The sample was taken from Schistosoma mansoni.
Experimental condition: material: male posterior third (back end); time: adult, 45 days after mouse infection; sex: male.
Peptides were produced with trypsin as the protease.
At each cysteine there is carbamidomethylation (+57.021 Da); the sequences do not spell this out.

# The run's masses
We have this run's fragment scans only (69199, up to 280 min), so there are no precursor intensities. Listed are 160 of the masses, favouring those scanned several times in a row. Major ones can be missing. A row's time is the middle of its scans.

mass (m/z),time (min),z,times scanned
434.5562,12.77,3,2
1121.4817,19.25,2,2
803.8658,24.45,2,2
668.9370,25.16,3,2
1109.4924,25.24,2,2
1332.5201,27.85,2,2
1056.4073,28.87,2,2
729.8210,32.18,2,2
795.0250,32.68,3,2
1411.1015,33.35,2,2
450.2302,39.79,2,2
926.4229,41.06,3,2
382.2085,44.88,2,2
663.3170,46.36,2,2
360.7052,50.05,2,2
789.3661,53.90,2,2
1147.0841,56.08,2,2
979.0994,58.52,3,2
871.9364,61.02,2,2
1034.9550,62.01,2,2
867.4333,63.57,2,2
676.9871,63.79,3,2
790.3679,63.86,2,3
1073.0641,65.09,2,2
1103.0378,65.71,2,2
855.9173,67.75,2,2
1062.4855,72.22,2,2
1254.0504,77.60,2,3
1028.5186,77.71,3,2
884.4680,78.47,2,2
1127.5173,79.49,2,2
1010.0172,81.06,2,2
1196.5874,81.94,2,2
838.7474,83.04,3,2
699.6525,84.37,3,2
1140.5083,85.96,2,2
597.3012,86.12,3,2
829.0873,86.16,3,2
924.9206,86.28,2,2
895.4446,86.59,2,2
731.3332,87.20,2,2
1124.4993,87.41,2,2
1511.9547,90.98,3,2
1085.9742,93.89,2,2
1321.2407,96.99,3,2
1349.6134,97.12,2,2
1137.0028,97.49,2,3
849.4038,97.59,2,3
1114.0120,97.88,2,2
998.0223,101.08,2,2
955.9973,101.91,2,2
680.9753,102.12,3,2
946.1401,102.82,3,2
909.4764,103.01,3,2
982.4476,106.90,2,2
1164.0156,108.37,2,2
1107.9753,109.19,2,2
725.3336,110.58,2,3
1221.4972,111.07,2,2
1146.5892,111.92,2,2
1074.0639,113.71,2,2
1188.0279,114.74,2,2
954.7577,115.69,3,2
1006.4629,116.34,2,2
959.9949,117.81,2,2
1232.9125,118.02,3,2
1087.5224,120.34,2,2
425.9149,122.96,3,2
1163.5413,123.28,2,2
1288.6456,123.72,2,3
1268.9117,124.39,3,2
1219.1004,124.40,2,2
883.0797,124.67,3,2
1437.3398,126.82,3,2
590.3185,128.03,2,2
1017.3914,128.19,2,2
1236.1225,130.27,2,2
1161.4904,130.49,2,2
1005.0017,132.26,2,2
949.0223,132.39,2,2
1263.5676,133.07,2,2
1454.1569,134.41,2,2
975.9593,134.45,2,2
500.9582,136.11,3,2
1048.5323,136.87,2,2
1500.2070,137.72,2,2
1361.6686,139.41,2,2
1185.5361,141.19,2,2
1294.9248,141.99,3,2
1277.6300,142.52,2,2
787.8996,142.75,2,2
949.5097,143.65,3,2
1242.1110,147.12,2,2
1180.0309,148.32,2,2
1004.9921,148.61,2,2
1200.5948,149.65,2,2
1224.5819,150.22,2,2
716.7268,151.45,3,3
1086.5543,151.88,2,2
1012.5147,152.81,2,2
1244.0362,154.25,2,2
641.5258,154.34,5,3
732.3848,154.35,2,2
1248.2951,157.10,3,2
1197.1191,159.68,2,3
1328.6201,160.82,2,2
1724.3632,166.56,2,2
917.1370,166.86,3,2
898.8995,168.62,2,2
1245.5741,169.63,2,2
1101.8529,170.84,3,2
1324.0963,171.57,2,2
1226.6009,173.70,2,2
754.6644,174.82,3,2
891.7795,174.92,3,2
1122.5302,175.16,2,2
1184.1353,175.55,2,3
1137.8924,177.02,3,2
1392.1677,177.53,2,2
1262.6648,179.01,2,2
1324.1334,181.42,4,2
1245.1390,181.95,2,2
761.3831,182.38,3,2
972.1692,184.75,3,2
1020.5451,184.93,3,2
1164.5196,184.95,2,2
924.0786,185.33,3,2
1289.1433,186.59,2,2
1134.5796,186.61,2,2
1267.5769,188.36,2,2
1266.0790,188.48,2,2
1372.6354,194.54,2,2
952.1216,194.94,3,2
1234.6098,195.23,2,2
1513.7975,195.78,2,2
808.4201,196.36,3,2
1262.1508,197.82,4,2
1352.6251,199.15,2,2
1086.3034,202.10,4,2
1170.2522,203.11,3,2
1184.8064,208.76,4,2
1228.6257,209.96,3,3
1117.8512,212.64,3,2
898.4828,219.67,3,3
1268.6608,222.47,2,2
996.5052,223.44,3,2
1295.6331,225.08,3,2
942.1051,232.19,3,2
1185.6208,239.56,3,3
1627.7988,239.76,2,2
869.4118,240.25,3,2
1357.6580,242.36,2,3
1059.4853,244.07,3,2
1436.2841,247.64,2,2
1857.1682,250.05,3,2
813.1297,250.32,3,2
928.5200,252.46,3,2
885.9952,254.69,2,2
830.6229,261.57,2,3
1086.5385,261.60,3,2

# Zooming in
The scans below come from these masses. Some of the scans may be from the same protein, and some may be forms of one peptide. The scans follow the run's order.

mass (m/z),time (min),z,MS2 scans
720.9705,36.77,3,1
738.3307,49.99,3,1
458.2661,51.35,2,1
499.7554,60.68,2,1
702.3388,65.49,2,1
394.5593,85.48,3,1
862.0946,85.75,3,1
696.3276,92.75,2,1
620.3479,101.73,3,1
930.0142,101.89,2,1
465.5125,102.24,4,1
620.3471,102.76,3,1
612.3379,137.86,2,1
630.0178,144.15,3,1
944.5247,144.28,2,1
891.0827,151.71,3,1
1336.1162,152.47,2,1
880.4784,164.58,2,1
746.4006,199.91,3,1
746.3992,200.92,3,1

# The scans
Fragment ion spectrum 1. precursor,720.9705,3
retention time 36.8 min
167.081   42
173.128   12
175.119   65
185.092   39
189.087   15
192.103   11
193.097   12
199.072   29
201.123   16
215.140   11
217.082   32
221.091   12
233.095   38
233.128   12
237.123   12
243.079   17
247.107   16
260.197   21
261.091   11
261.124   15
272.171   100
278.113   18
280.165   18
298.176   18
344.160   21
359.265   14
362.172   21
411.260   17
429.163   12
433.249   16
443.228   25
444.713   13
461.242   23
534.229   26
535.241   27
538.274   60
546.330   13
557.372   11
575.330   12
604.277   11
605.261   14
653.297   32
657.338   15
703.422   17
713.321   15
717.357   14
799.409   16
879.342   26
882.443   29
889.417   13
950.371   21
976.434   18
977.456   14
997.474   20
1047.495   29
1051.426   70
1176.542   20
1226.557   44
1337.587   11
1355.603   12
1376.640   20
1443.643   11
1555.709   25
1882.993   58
Suggested sequence: EMESELSENDDTKDHEPR
Confidence: 0.99
Also possible: none
Source protein: dTMP kinase (C4PXA6)
Ions assigned: 175.119 = y1 +R, 272.171 = y2 +P, 538.274 = y4 +HE, 653.297 = y5 +D, 882.443 = y7 +TK, 997.474 = y8 +D, 1226.557 = y10 +ND, 1355.603 = y11 +E, 1555.709 = y13 +LS, 261.091 = b2 +EM, 192.103 = y3-H2O^2, 261.124 = y4-NH3^2, 605.261 = y10-NH3^2, 1337.587 = y11-H2O, 243.079 = b2-H2O, 233.095 = a2

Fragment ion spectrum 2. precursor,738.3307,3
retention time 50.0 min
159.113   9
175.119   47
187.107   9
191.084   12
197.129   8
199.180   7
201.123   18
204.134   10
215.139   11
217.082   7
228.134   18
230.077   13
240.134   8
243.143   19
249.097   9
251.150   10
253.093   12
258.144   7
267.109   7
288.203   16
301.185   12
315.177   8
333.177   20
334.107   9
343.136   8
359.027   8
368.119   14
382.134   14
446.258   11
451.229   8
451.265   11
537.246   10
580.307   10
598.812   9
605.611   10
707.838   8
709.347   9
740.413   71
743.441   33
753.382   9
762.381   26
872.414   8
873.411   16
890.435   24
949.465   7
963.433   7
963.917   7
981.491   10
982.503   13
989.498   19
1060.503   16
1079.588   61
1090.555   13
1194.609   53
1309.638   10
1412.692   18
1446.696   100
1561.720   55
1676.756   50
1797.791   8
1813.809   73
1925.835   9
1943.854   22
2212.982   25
Suggested sequence: GGGVEHDDHDDITREELYR
Confidence: 0.99
Also possible: none
Source protein: NADH dehydrogenase [ubiquinone] 1 beta subcomplex subunit 10 (G4VK46)
Ions assigned: 175.119 = y1 +R, 451.265 = y3 +LY, 580.307 = y4 +E, 709.347 = y5 +E, 1079.588 = y8 +ITR, 1194.609 = y9 +D, 1309.638 = y10 +D, 1446.696 = y11 +H, 1561.720 = y12 +D, 1676.756 = y13 +D, 1813.809 = y14 +H, 537.246 = b6, 949.465 = y7-NH3, 1925.835 = y15-NH3, 2212.982 = precursor, 197.129 = int. IT-H2O, 215.139 = int. IT, 249.097 = int. EH-H2O, 253.093 = int. HD, 267.109 = int. EH, 368.119 = int. HDD, 382.134 = int. EHD

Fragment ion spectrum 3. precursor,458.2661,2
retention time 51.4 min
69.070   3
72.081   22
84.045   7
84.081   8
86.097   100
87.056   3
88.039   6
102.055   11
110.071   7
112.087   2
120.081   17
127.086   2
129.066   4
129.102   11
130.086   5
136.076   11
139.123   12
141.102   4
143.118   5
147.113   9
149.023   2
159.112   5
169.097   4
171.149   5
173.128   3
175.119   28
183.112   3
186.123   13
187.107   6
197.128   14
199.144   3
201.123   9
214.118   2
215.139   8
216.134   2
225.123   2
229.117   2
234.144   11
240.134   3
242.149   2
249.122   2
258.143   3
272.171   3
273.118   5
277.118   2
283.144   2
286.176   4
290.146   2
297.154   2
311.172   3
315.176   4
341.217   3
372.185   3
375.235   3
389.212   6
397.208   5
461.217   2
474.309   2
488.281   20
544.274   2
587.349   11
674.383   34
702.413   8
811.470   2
Suggested sequence: AGISVVVDR
Confidence: 0.99
Also possible: none
Source protein: dTMP kinase (C4PXA6)
Ions assigned: 175.119 = y1 +R, 290.146 = y2 +D, 389.212 = y3 +V, 488.281 = y4 +V, 587.349 = y5 +V, 674.383 = y6 +S, 129.066 = b2 +AG, 242.149 = b3 +I, 273.118 = y2-NH3, 372.185 = y3-NH3, 311.172 = b4-H2O, 159.112 = int. SV-CO, 169.097 = int. SV-H2O, 171.149 = int. VV-CO, 173.128 = int. IS-CO, 183.112 = int. IS-H2O, 187.107 = int. SV, 199.144 = int. VV, 201.123 = int. IS, 240.134 = int. GIS-H2O, 258.143 = int. GIS, 286.176 = int. SVV, 72.081 = imm V, 86.097 = imm L/I, 88.039 = imm D, 112.087 = imm R-NH3

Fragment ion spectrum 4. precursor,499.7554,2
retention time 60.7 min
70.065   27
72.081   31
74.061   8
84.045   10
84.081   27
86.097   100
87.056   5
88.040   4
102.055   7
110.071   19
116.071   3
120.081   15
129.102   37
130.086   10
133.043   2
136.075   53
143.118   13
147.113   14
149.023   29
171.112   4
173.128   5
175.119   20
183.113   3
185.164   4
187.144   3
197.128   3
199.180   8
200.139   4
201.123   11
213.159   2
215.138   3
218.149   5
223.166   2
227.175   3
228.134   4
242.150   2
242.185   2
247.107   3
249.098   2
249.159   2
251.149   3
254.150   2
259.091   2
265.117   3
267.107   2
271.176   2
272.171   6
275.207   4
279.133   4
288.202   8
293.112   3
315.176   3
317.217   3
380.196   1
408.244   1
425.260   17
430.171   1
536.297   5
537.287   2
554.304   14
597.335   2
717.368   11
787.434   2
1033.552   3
Suggested sequence: (pyro)-QGLYEHLR
Confidence: 0.99
Also possible: none
Source protein: Aspartate aminotransferase (G4VC15)
Ions assigned: 175.119 = y1 +R, 288.202 = y2 +L, 425.260 = y3 +H, 554.304 = y4 +E, 717.368 = y5 +Y, 271.176 = y2-NH3, 536.297 = y4-H2O, 265.117 = b3-NH3, 84.045 = a1, 254.150 = a3, 143.118 = int. GL-CO, 171.112 = int. GL, 249.098 = int. EH-H2O, 251.149 = int. HL, 267.107 = int. EH, 293.112 = int. YE, 430.171 = int. YEH, 86.097 = imm L/I, 102.055 = imm E, 110.071 = imm H, 136.075 = imm Y

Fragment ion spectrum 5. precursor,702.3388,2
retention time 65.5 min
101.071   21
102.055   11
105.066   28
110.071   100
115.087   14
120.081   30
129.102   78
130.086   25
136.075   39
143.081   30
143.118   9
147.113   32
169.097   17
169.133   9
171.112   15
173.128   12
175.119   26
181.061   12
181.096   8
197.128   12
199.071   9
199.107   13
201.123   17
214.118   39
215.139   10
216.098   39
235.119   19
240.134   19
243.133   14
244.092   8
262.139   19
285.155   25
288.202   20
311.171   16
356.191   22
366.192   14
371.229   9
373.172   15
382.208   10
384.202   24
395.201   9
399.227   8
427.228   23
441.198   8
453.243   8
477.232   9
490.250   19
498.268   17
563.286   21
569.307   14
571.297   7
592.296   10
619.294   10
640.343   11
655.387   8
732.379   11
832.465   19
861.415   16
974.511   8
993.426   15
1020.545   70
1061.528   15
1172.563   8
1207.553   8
Suggested sequence: VPTIDQCLTNDK
Confidence: 0.90
Also possible: none
Source protein: NADH dehydrogenase [ubiquinone] 1 beta subcomplex subunit 10 (G4VK46)
Ions assigned: 147.113 = y1 +K, 262.139 = y2 +D, 477.232 = y4 +TN, 993.426 = y8, 1207.553 = y10 +TI, 197.128 = b2 +VP, 129.102 = y1-H2O, 130.086 = y1-NH3, 169.133 = a2, 101.071 = imm Q
Probable co-eluting peptide: AAAAAAAAAAAASASANNDTTNEK, charge 3, m/z 702.00; its peaks: 143.081 = b2, 214.118 = b3, 285.155 = b4, 356.191 = b5, 427.228 = b6, 498.268 = b7, 569.307 = b8, 592.296 = y5, 640.343 = b9

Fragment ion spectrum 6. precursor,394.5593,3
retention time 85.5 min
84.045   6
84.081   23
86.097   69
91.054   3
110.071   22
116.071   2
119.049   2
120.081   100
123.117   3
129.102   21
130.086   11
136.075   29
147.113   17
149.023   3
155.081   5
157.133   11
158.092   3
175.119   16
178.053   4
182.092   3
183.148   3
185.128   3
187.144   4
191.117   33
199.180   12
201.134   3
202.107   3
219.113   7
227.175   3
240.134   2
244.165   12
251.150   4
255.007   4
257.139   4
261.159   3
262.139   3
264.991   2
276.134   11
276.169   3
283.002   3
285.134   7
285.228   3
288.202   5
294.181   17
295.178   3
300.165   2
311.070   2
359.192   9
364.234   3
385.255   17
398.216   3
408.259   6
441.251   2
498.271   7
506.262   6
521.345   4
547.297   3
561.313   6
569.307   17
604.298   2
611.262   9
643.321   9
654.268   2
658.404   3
Suggested sequence: QALLIHFPDK
Confidence: 0.99
Also possible: none
Source protein: dTMP kinase (C4PXA6)
Ions assigned: 147.113 = y1 +K, 262.139 = y2 +D, 359.192 = y3 +P, 506.262 = y4 +F, 643.321 = y5 +H, 129.102 = y1-H2O, 130.086 = y1-NH3, 182.092 = b2-H2O, 295.178 = b3-H2O, 408.259 = b4-H2O, 521.345 = b5-H2O, 658.404 = b6-H2O, 157.133 = int. AL-CO, 185.128 = int. AL, 199.180 = int. LL-CO, 227.175 = int. LL, 251.150 = int. IH, 257.139 = int. HF-CO, 285.134 = int. HF, 364.234 = int. LIH, 398.216 = int. IHF, 84.045 = imm Q-NH3, 84.081 = imm K-NH3, 86.097 = imm L/I, 110.071 = imm H, 120.081 = imm F

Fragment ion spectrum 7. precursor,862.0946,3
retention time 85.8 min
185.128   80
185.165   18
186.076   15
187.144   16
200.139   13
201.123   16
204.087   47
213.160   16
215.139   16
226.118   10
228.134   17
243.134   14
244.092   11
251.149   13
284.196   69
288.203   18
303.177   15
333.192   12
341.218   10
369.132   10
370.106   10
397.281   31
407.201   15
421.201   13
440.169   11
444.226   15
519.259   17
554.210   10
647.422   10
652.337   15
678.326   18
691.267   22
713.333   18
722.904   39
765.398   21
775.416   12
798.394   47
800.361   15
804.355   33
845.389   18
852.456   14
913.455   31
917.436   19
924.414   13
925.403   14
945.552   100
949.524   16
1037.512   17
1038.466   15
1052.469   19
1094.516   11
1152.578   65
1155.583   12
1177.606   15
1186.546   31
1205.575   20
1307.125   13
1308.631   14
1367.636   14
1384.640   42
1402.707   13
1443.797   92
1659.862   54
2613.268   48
Suggested sequence: AIVILHACAHNPTGTDLSHDQWK
Confidence: 0.99
Also possible: none
Source protein: Aspartate aminotransferase (G4VC15)
Ions assigned: 333.192 = y2 +WK, 713.333 = y5 +HDQ, 800.361 = y6 +S, 913.455 = y7 +L, 1186.546 = y10 +GTD, 1384.640 = y12 +PT, 1094.516 = y19^2, 185.128 = b2 +AI, 284.196 = b3 +V, 397.281 = b4 +I, 647.422 = b6 +LH, 949.524 = b9 +ACA, 444.226 = y3-NH3, 1367.636 = y12-NH3, 845.389 = y15-NH3^2, 925.403 = y16-NH3^2, 369.132 = int. HAC, 440.169 = int. HACA

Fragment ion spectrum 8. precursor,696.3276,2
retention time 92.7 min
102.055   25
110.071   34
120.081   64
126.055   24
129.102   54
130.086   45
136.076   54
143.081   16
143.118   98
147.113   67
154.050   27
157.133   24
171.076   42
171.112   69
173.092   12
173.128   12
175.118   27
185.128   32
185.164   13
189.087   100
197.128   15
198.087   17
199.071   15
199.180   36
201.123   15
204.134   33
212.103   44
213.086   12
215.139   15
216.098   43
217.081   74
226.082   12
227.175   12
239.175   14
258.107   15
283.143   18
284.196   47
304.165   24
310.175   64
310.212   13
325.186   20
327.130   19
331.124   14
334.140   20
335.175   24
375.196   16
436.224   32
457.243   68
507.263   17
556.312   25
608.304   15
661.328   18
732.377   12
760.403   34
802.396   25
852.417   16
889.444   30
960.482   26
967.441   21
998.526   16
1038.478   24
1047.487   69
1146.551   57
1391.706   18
Suggested sequence: SENTAEGFVFYK
Confidence: 0.99
Also possible: none
Source protein: 14-3-3 protein, putative (G4LWW0)
Ions assigned: 147.113 = y1 +K, 310.175 = y2 +Y, 457.243 = y3 +F, 556.312 = y4 +V, 760.403 = y6 +GF, 889.444 = y7 +E, 960.482 = y8 +A, 217.081 = b2 +SE, 331.124 = b3 +N, 129.102 = y1-H2O, 130.086 = y1-NH3, 436.224 = y7-H2O^2, 199.071 = b2-H2O, 189.087 = a2, 258.107 = int. AEG, 304.165 = int. GFV, 334.140 = int. EGF, 102.055 = imm E, 120.081 = imm F, 136.076 = imm Y

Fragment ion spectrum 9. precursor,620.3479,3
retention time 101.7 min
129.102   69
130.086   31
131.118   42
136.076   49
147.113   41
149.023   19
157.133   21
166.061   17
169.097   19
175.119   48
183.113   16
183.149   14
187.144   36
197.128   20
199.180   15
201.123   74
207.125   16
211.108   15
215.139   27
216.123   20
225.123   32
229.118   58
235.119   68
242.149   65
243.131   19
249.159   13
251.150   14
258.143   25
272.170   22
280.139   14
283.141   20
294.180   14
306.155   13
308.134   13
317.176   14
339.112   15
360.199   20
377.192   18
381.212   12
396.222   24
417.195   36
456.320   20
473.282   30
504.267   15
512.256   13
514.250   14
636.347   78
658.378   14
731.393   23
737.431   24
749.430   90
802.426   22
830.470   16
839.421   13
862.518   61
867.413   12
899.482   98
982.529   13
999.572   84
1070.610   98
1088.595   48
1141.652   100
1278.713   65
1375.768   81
Suggested sequence: LQLEPHAAHLLYIANR
Confidence: 0.99
Also possible: none
Source protein: dTMP kinase (C4PXA6)
Ions assigned: 175.119 = y1 +R, 360.199 = y3 +AN, 473.282 = y4 +I, 636.347 = y5 +Y, 749.430 = y6 +L, 862.518 = y7 +L, 999.572 = y8 +H, 1070.610 = y9 +A, 1141.652 = y10 +A, 1278.713 = y11 +H, 1375.768 = y12 +P, 242.149 = b2 +LQ, 225.123 = b2-NH3, 207.125 = int. PH-CO, 235.119 = int. PH, 251.150 = int. HL, 280.139 = int. HAA, 306.155 = int. PHA, 377.192 = int. PHAA, 514.250 = int. PHAAH, 136.076 = imm Y

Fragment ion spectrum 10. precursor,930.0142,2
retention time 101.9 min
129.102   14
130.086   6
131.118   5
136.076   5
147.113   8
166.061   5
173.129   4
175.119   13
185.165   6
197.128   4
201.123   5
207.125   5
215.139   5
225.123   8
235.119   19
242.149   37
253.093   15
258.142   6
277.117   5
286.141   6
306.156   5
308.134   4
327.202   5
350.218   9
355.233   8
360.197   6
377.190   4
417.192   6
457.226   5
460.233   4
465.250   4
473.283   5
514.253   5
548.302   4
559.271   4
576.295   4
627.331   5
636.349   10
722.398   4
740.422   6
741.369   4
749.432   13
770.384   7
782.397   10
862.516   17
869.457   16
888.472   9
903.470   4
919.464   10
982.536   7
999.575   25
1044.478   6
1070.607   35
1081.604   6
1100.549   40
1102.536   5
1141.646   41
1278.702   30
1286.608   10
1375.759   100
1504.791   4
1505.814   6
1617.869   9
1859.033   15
The same neutral mass as scan 9, at another charge and at about the same time. Shared peaks include scan 9's y5, y6, y7, y8, y9, y10, y11 and y12.
Suggested sequence: LQLEPHAAHLLYIANR
Confidence: 0.99
Also possible: none
Source protein: dTMP kinase (C4PXA6)
Ions assigned: 175.119 = y1 +R, 360.197 = y3 +AN, 473.283 = y4 +I, 636.349 = y5 +Y, 749.432 = y6 +L, 862.516 = y7 +L, 999.575 = y8 +H, 1070.607 = y9 +A, 1141.646 = y10 +A, 1278.702 = y11 +H, 1375.759 = y12 +P, 1504.791 = y13 +E, 1617.869 = y14 +L, 242.149 = b2 +LQ, 355.233 = b3 +L, 982.536 = y8-NH3, 225.123 = b2-NH3, 1859.033 = precursor, 207.125 = int. PH-CO, 235.119 = int. PH, 306.156 = int. PHA, 377.190 = int. PHAA, 514.253 = int. PHAAH, 627.331 = int. PHAAHL, 136.076 = imm Y

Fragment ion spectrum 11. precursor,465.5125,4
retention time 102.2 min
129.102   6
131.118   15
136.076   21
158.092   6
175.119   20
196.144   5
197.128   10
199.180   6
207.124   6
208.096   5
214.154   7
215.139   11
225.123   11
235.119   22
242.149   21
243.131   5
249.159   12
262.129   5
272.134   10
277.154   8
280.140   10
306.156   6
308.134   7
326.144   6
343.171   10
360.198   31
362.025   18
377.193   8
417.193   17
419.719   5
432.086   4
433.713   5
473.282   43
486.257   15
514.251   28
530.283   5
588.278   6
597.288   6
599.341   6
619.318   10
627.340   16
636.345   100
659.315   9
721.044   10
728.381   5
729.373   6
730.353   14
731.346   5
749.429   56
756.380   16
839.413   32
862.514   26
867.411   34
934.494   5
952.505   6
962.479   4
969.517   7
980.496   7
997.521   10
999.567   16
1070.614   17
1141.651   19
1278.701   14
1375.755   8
Same neutral mass as scan 9, at another charge. Recurring here: that scan's y5, y6, y7, y8, y9, y10, y11 and y12.
Suggested sequence: LQLEPHAAHLLYIANR
Confidence: 0.99
Also possible: none
Source protein: dTMP kinase (C4PXA6)
Ions assigned: 175.119 = y1 +R, 360.198 = y3 +AN, 473.282 = y4 +I, 636.345 = y5 +Y, 749.429 = y6 +L, 862.514 = y7 +L, 999.567 = y8 +H, 1070.614 = y9 +A, 1141.651 = y10 +A, 1278.701 = y11 +H, 1375.755 = y12 +P, 242.149 = b2 +LQ, 997.521 = b9, 158.092 = y1-NH3, 272.134 = y2-NH3, 343.171 = y3-NH3, 619.318 = y5-NH3, 225.123 = b2-NH3, 980.496 = b9-NH3, 214.154 = a2, 207.124 = int. PH-CO, 215.139 = int. LE-CO, 235.119 = int. PH, 243.131 = int. LE, 249.159 = int. LY-CO, 277.154 = int. LY, 280.140 = int. HAA, 306.156 = int. PHA, 377.193 = int. PHAA, 514.251 = int. PHAAH, 627.340 = int. PHAAHL, 136.076 = imm Y

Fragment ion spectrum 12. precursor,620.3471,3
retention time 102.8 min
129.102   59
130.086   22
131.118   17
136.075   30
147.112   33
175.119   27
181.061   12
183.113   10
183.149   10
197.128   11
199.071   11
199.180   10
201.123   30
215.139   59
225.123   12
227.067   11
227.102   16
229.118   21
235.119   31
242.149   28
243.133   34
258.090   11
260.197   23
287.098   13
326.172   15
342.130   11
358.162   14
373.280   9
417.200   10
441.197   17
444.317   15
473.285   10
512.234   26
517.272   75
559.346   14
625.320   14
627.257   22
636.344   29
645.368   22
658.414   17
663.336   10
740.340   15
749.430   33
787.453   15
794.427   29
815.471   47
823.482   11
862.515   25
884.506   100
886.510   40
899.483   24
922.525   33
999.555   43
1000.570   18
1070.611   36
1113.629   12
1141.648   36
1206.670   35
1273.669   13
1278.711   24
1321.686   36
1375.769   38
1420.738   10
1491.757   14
The same neutral mass as scan 11, in a different charge state. Recurring here: that scan's y5, y6, y7, y8, y9, y10, y11 and y12.
Suggested sequence: LQLEPHAAHLLYIANR
Confidence: 0.99
Also possible: none
Source protein: dTMP kinase (C4PXA6)
Ions assigned: 175.119 = y1 +R, 473.285 = y4 +IAN, 636.344 = y5 +Y, 749.430 = y6 +L, 862.515 = y7 +L, 999.555 = y8 +H, 1070.611 = y9 +A, 1141.648 = y10 +A, 1278.711 = y11 +H, 1375.769 = y12 +P, 242.149 = b2 +LQ, 225.123 = b2-NH3, 1206.670 = b11-NH3, 417.200 = int. HAAH, 136.075 = imm Y
Probable co-eluting peptide: IPCAFCNLAGLKPTSGR, charge 3, m/z 621.32; its peaks: 517.272 = y5, 645.368 = y6, 815.471 = y8, 886.510 = y9, 1273.669 = y12, 1420.738 = y13

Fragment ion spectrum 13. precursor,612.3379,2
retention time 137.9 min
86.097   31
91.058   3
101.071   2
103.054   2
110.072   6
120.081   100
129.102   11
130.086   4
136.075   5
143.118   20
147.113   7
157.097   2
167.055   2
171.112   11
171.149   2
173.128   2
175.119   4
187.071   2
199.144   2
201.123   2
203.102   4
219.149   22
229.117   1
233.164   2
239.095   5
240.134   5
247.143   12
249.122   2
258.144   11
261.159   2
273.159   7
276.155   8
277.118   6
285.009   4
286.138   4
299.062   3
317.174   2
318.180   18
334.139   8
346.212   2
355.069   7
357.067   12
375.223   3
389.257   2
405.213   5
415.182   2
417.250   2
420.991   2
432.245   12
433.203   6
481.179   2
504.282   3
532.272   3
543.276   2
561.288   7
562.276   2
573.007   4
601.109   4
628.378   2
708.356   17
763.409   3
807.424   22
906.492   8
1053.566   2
Suggested sequence: GLFVVFEGVEK
Confidence: 0.99
Also possible: none
Source protein: dTMP kinase (C4PXA6)
Ions assigned: 147.113 = y1 +K, 276.155 = y2 +E, 375.223 = y3 +V, 432.245 = y4 +G, 561.288 = y5 +E, 708.356 = y6 +F, 807.424 = y7 +V, 906.492 = y8 +V, 1053.566 = y9 +F, 171.112 = b2 +GL, 318.180 = b3 +F, 417.250 = b4 +V, 129.102 = y1-H2O, 130.086 = y1-NH3, 258.144 = y2-H2O, 543.276 = y5-H2O, 143.118 = a2, 389.257 = a4, 157.097 = int. GV, 171.149 = int. VV-CO, 187.071 = int. EG, 199.144 = int. VV, 201.123 = int. VE-CO, 219.149 = int. FV-CO, 229.117 = int. VE, 233.164 = int. LF-CO, 247.143 = int. FV, 249.122 = int. FE-CO, 261.159 = int. LF, 277.118 = int. FE, 286.138 = int. EGV, 334.139 = int. FEG, 346.212 = int. FVV, 415.182 = int. EGVE, 86.097 = imm L/I, 120.081 = imm F

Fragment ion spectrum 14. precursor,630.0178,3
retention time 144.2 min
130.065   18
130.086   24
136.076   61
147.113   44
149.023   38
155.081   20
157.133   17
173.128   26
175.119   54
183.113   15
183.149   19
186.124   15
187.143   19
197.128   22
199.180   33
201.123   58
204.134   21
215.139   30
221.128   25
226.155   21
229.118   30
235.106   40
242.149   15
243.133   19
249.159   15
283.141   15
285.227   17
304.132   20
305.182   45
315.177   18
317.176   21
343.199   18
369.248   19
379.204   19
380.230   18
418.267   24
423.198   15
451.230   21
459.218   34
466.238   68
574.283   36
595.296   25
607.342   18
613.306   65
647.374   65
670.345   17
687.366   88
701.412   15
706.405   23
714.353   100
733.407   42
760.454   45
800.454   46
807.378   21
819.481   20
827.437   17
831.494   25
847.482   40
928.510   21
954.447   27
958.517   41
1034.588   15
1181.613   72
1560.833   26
Suggested sequence: KTQSELLQEALTQITGK
Confidence: 0.99
Also possible: none
Source protein: dTMP kinase (C4PXA6)
Ions assigned: 147.113 = y1 +K, 204.134 = y2 +G, 305.182 = y3 +T, 418.267 = y4 +I, 647.374 = y6 +TQ, 760.454 = y7 +L, 831.494 = y8 +A, 574.283 = b5, 687.366 = b6 +L, 800.454 = b7 +L, 928.510 = b8 +Q, 130.086 = y1-NH3, 186.124 = y2-H2O, 201.123 = y4-NH3^2, 670.345 = b6-NH3, 343.199 = int. LTQ

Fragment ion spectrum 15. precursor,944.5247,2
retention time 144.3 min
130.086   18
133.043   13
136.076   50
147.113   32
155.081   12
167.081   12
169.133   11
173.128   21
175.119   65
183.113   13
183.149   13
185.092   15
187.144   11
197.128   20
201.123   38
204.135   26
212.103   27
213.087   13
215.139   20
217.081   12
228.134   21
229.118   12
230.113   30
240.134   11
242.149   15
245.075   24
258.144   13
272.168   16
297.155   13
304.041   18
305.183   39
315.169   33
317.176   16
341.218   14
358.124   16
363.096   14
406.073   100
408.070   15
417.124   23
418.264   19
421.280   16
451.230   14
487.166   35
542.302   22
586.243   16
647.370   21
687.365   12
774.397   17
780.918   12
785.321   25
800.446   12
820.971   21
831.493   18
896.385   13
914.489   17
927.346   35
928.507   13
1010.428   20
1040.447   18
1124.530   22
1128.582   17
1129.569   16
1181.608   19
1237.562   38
The same neutral mass as scan 14, in a different charge state and at about the same time. The peaks in common include scan 14's b7, b8, y1, y2, y3, y4, y6 and y8.
Suggested sequence: KTQSELLQEALTQITGK
Confidence: 0.98
Also possible: none
Source protein: dTMP kinase (C4PXA6)
Ions assigned: 147.113 = y1 +K, 204.135 = y2 +G, 305.183 = y3 +T, 418.264 = y4 +I, 647.370 = y6 +TQ, 831.493 = y8 +AL, 687.365 = b6, 800.446 = b7 +L, 928.507 = b8 +Q, 1128.582 = b10 +EA, 130.086 = y1-NH3

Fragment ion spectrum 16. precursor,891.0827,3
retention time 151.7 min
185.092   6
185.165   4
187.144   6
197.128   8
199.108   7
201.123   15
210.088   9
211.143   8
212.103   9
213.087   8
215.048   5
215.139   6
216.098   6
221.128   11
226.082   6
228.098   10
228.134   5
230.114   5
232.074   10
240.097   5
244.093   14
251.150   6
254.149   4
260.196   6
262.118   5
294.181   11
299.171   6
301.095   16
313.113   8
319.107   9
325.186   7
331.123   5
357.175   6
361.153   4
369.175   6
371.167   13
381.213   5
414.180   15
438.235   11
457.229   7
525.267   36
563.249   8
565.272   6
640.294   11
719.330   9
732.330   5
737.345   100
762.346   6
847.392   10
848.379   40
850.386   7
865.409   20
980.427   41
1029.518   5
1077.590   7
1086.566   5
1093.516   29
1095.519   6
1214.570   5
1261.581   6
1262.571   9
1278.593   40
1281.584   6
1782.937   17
Suggested sequence: ACSIAQTAFNESIGQLDQPDSGSFK
Confidence: 0.99
Also possible: none
Source protein: 14-3-3 protein, putative (G4LWW0)
Ions assigned: 294.181 = y2 +FK, 381.213 = y3 +S, 438.235 = y4 +G, 525.267 = y5 +S, 640.294 = y6 +D, 737.345 = y7 +P, 369.175 = y7^2, 865.409 = y8 +Q, 980.427 = y9 +D, 1093.516 = y10 +L, 1278.593 = y12 +GQ, 232.074 = b2 +AC, 319.107 = b3 +S, 732.330 = b7, 719.330 = y7-H2O, 847.392 = y8-H2O, 848.379 = y8-NH3, 1261.581 = y12-NH3, 301.095 = b3-H2O, 414.180 = b4-H2O, 185.092 = int. PD-CO, 201.123 = int. SI, 212.103 = int. QT-H2O, 213.087 = int. PD, 216.098 = int. NE-CO, 226.082 = int. NE-H2O, 230.114 = int. QT, 244.093 = int. NE, 262.118 = int. FN, 299.171 = int. IGQ, 313.113 = int. NES-H2O, 331.123 = int. NES, 357.175 = int. QLD, 361.153 = int. CSI

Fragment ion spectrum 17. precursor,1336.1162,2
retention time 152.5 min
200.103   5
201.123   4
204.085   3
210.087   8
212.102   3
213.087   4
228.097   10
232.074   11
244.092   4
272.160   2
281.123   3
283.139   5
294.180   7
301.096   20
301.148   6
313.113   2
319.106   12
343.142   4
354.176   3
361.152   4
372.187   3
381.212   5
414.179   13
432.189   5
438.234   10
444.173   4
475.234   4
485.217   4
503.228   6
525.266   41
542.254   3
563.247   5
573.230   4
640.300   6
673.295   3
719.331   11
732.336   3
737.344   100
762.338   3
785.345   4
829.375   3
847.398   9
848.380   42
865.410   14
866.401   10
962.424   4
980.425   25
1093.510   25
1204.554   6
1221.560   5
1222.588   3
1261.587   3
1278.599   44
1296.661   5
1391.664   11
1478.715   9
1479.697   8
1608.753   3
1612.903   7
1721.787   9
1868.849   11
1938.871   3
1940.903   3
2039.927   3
Same neutral mass as scan 16, at another charge. Shared peaks include that scan's y4, y5, y6, y7, y8, y9, y10 and y12.
Suggested sequence: ACSIAQTAFNESIGQLDQPDSGSFK
Confidence: 0.99
Also possible: none
Source protein: 14-3-3 protein, putative (G4LWW0)
Ions assigned: 294.180 = y2 +FK, 381.212 = y3 +S, 438.234 = y4 +G, 525.266 = y5 +S, 640.300 = y6 +D, 737.344 = y7 +P, 865.410 = y8 +Q, 980.425 = y9 +D, 1093.510 = y10 +L, 1221.560 = y11 +Q, 1278.599 = y12 +G, 1391.664 = y13 +I, 1478.715 = y14 +S, 1721.787 = y16 +NE, 1868.849 = y17 +F, 232.074 = b2 +AC, 319.106 = b3 +S, 432.189 = b4 +I, 503.228 = b5 +A, 732.336 = b7 +QT, 719.331 = y7-H2O, 847.398 = y8-H2O, 848.380 = y8-NH3, 962.424 = y9-H2O, 1204.554 = y11-NH3, 301.096 = b3-H2O, 414.179 = b4-H2O, 485.217 = b5-H2O, 475.234 = a5, 200.103 = int. AQ, 201.123 = int. SI, 213.087 = int. PD, 244.092 = int. NE, 272.160 = int. SIA, 283.139 = int. AQT-H2O, 301.148 = int. AQT, 343.142 = int. CSI-H2O, 361.152 = int. CSI, 372.187 = int. AQTA, 444.173 = int. PDSGS

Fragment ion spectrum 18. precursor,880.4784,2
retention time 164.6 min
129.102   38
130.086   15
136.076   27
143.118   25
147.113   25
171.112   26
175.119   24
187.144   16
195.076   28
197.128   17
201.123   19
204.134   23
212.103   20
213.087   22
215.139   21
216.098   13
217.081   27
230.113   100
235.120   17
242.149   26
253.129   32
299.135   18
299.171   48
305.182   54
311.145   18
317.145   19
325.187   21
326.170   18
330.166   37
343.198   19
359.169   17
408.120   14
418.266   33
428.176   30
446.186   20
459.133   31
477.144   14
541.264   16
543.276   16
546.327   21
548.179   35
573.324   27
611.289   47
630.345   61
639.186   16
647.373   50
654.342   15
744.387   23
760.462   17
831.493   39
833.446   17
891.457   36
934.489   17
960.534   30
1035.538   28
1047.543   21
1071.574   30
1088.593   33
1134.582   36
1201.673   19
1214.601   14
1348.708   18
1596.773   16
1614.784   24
Compared with scan 14, the neutral mass is about 128.09 Da lighter. Recurring here: that scan's y1, y2, y3, y4, y6, y7 and y8. Shifted by that mass: scan 14's b5 to 446.186 (b4 here).
Suggested sequence: TQSELLQEALTQITGK
Confidence: 0.99
Also possible: none
Source protein: dTMP kinase (C4PXA6)
Ions assigned: 147.113 = y1 +K, 204.134 = y2 +G, 305.182 = y3 +T, 418.266 = y4 +I, 546.327 = y5 +Q, 647.373 = y6 +T, 760.462 = y7 +L, 831.493 = y8 +A, 960.534 = y9 +E, 1088.593 = y10 +Q, 1201.673 = y11 +L, 230.113 = b2 +TQ, 317.145 = b3 +S, 446.186 = b4 +E, 129.102 = y1-H2O, 130.086 = y1-NH3, 630.345 = y6-NH3, 1071.574 = y10-NH3, 212.103 = b2-H2O, 213.087 = b2-NH3, 299.135 = b3-H2O, 428.176 = b4-H2O, 541.264 = b5-H2O, 654.342 = b6-H2O, 187.144 = int. LT-CO, 197.128 = int. LT-H2O, 215.139 = int. LT, 216.098 = int. QS, 217.081 = int. SE, 242.149 = int. LQ, 325.187 = int. LTQ-H2O, 330.166 = int. SEL, 343.198 = int. LTQ

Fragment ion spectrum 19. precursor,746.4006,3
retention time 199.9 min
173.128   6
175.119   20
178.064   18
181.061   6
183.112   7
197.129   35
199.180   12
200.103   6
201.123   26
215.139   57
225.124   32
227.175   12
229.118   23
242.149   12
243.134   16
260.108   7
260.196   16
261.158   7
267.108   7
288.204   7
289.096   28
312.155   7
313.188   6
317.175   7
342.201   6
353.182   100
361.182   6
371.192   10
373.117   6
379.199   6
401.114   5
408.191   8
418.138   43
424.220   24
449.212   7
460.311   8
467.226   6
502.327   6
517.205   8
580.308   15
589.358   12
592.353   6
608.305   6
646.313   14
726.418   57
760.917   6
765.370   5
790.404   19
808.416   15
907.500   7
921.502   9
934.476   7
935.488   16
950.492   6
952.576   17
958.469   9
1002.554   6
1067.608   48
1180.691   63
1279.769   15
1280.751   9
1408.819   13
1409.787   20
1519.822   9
Suggested sequence: ELQAVCQEVLDLLHESLLK
Confidence: 0.99
Also possible: none
Source protein: 14-3-3 protein, putative (G4LWW0)
Ions assigned: 260.196 = y2 +LK, 460.311 = y4 +SL, 589.358 = y5 +E, 726.418 = y6 +H, 952.576 = y8 +LL, 1067.608 = y9 +D, 1180.691 = y10 +L, 1279.769 = y11 +V, 1408.819 = y12 +E, 243.134 = b2 +EL, 371.192 = b3 +Q, 1519.822 = y13-NH3, 225.124 = b2-H2O, 353.182 = b3-H2O, 424.220 = b4-H2O, 215.139 = a2, 173.128 = int. SL-CO, 183.112 = int. SL-H2O, 199.180 = int. LL-CO, 200.103 = int. QA, 201.123 = int. SL, 227.175 = int. LL, 229.118 = int. EV, 242.149 = int. LQ, 260.108 = int. VC, 267.108 = int. HE, 289.096 = int. CQ, 313.188 = int. LQA, 342.201 = int. EVL, 418.138 = int. CQE, 467.226 = int. LHES, 517.205 = int. VCQE

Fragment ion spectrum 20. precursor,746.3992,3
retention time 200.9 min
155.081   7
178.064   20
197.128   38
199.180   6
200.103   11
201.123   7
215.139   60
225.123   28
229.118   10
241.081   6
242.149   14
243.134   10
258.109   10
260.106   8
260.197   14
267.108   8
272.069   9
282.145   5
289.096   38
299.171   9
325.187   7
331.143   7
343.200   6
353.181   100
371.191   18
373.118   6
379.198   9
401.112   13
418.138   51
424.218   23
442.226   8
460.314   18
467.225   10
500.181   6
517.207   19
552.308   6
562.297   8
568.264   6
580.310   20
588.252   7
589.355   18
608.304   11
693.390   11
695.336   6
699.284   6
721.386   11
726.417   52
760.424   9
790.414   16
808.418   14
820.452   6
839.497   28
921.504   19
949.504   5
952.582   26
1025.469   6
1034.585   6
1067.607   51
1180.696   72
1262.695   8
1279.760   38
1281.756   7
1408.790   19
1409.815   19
The same precursor as scan 19. The peaks in common include that scan's y2, y4, y5, y6, y8, y9, y10 and y11.
Suggested sequence: ELQAVCQEVLDLLHESLLK
Confidence: 0.99
Also possible: none
Source protein: 14-3-3 protein, putative (G4LWW0)
Ions assigned: 260.197 = y2 +LK, 460.314 = y4 +SL, 589.355 = y5 +E, 726.417 = y6 +H, 839.497 = y7 +L, 952.582 = y8 +L, 1067.607 = y9 +D, 1180.696 = y10 +L, 1279.760 = y11 +V, 243.134 = b2 +EL, 371.191 = b3 +Q, 442.226 = b4 +A, 760.424 = y13-NH3^2, 225.123 = b2-H2O, 353.181 = b3-H2O, 424.218 = b4-H2O, 215.139 = a2, 343.200 = a3, 200.103 = int. QA, 201.123 = int. SL, 229.118 = int. EV, 242.149 = int. LQ, 258.109 = int. QE, 260.106 = int. VC, 267.108 = int. HE, 289.096 = int. CQ, 299.171 = int. QAV, 331.143 = int. AVC, 418.138 = int. CQE, 467.225 = int. LHES, 517.207 = int. VCQE

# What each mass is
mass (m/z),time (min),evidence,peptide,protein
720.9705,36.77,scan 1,EMESELSENDDTKDHEPR,dTMP kinase (C4PXA6)
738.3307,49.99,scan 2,GGGVEHDDHDDITREELYR,NADH dehydrogenase [ubiquinone] 1 beta subcomplex subunit 10 (G4VK46)
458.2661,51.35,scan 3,AGISVVVDR,dTMP kinase (C4PXA6)
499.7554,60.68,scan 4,(pyro)-QGLYEHLR,Aspartate aminotransferase (G4VC15)
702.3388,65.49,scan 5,VPTIDQCLTNDK,NADH dehydrogenase [ubiquinone] 1 beta subcomplex subunit 10 (G4VK46)
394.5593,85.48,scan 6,QALLIHFPDK,dTMP kinase (C4PXA6)
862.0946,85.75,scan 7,AIVILHACAHNPTGTDLSHDQWK,Aspartate aminotransferase (G4VC15)
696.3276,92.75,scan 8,SENTAEGFVFYK,"14-3-3 protein, putative (G4LWW0)"
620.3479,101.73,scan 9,LQLEPHAAHLLYIANR,dTMP kinase (C4PXA6)
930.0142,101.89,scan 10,LQLEPHAAHLLYIANR,dTMP kinase (C4PXA6)
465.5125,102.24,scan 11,LQLEPHAAHLLYIANR,dTMP kinase (C4PXA6)
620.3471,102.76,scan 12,LQLEPHAAHLLYIANR,dTMP kinase (C4PXA6)
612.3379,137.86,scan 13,GLFVVFEGVEK,dTMP kinase (C4PXA6)
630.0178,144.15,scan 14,KTQSELLQEALTQITGK,dTMP kinase (C4PXA6)
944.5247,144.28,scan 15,KTQSELLQEALTQITGK,dTMP kinase (C4PXA6)
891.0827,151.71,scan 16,ACSIAQTAFNESIGQLDQPDSGSFK,"14-3-3 protein, putative (G4LWW0)"
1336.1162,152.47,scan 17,ACSIAQTAFNESIGQLDQPDSGSFK,"14-3-3 protein, putative (G4LWW0)"
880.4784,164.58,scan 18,TQSELLQEALTQITGK,dTMP kinase (C4PXA6)
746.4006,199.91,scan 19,ELQAVCQEVLDLLHESLLK,"14-3-3 protein, putative (G4LWW0)"
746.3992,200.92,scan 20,ELQAVCQEVLDLLHESLLK,"14-3-3 protein, putative (G4LWW0)"

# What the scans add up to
- Scans 1, 3, 6, 9, 10, 11, 12, 13, 14, 15 and 18: 7 peptides of dTMP kinase (C4PXA6). These scans cover residues 8-18, 22-48, 64-79, 92-100 and 178-195 of its 222 residues.
- Scans 2 and 5: 2 peptides of NADH dehydrogenase [ubiquinone] 1 beta subcomplex subunit 10 (G4VK46). These scans cover residues 2-20 and 67-78 of its 213 residues.
- Scans 4 and 7: 2 peptides of Aspartate aminotransferase (G4VC15). These scans cover residues 176-198 and 327-334 of its 405 residues.
- Scans 8, 16, 17, 19 and 20: 3 peptides of 14-3-3 protein, putative (G4LWW0). These scans cover residues 99-129 and 198-222 of its 246 residues.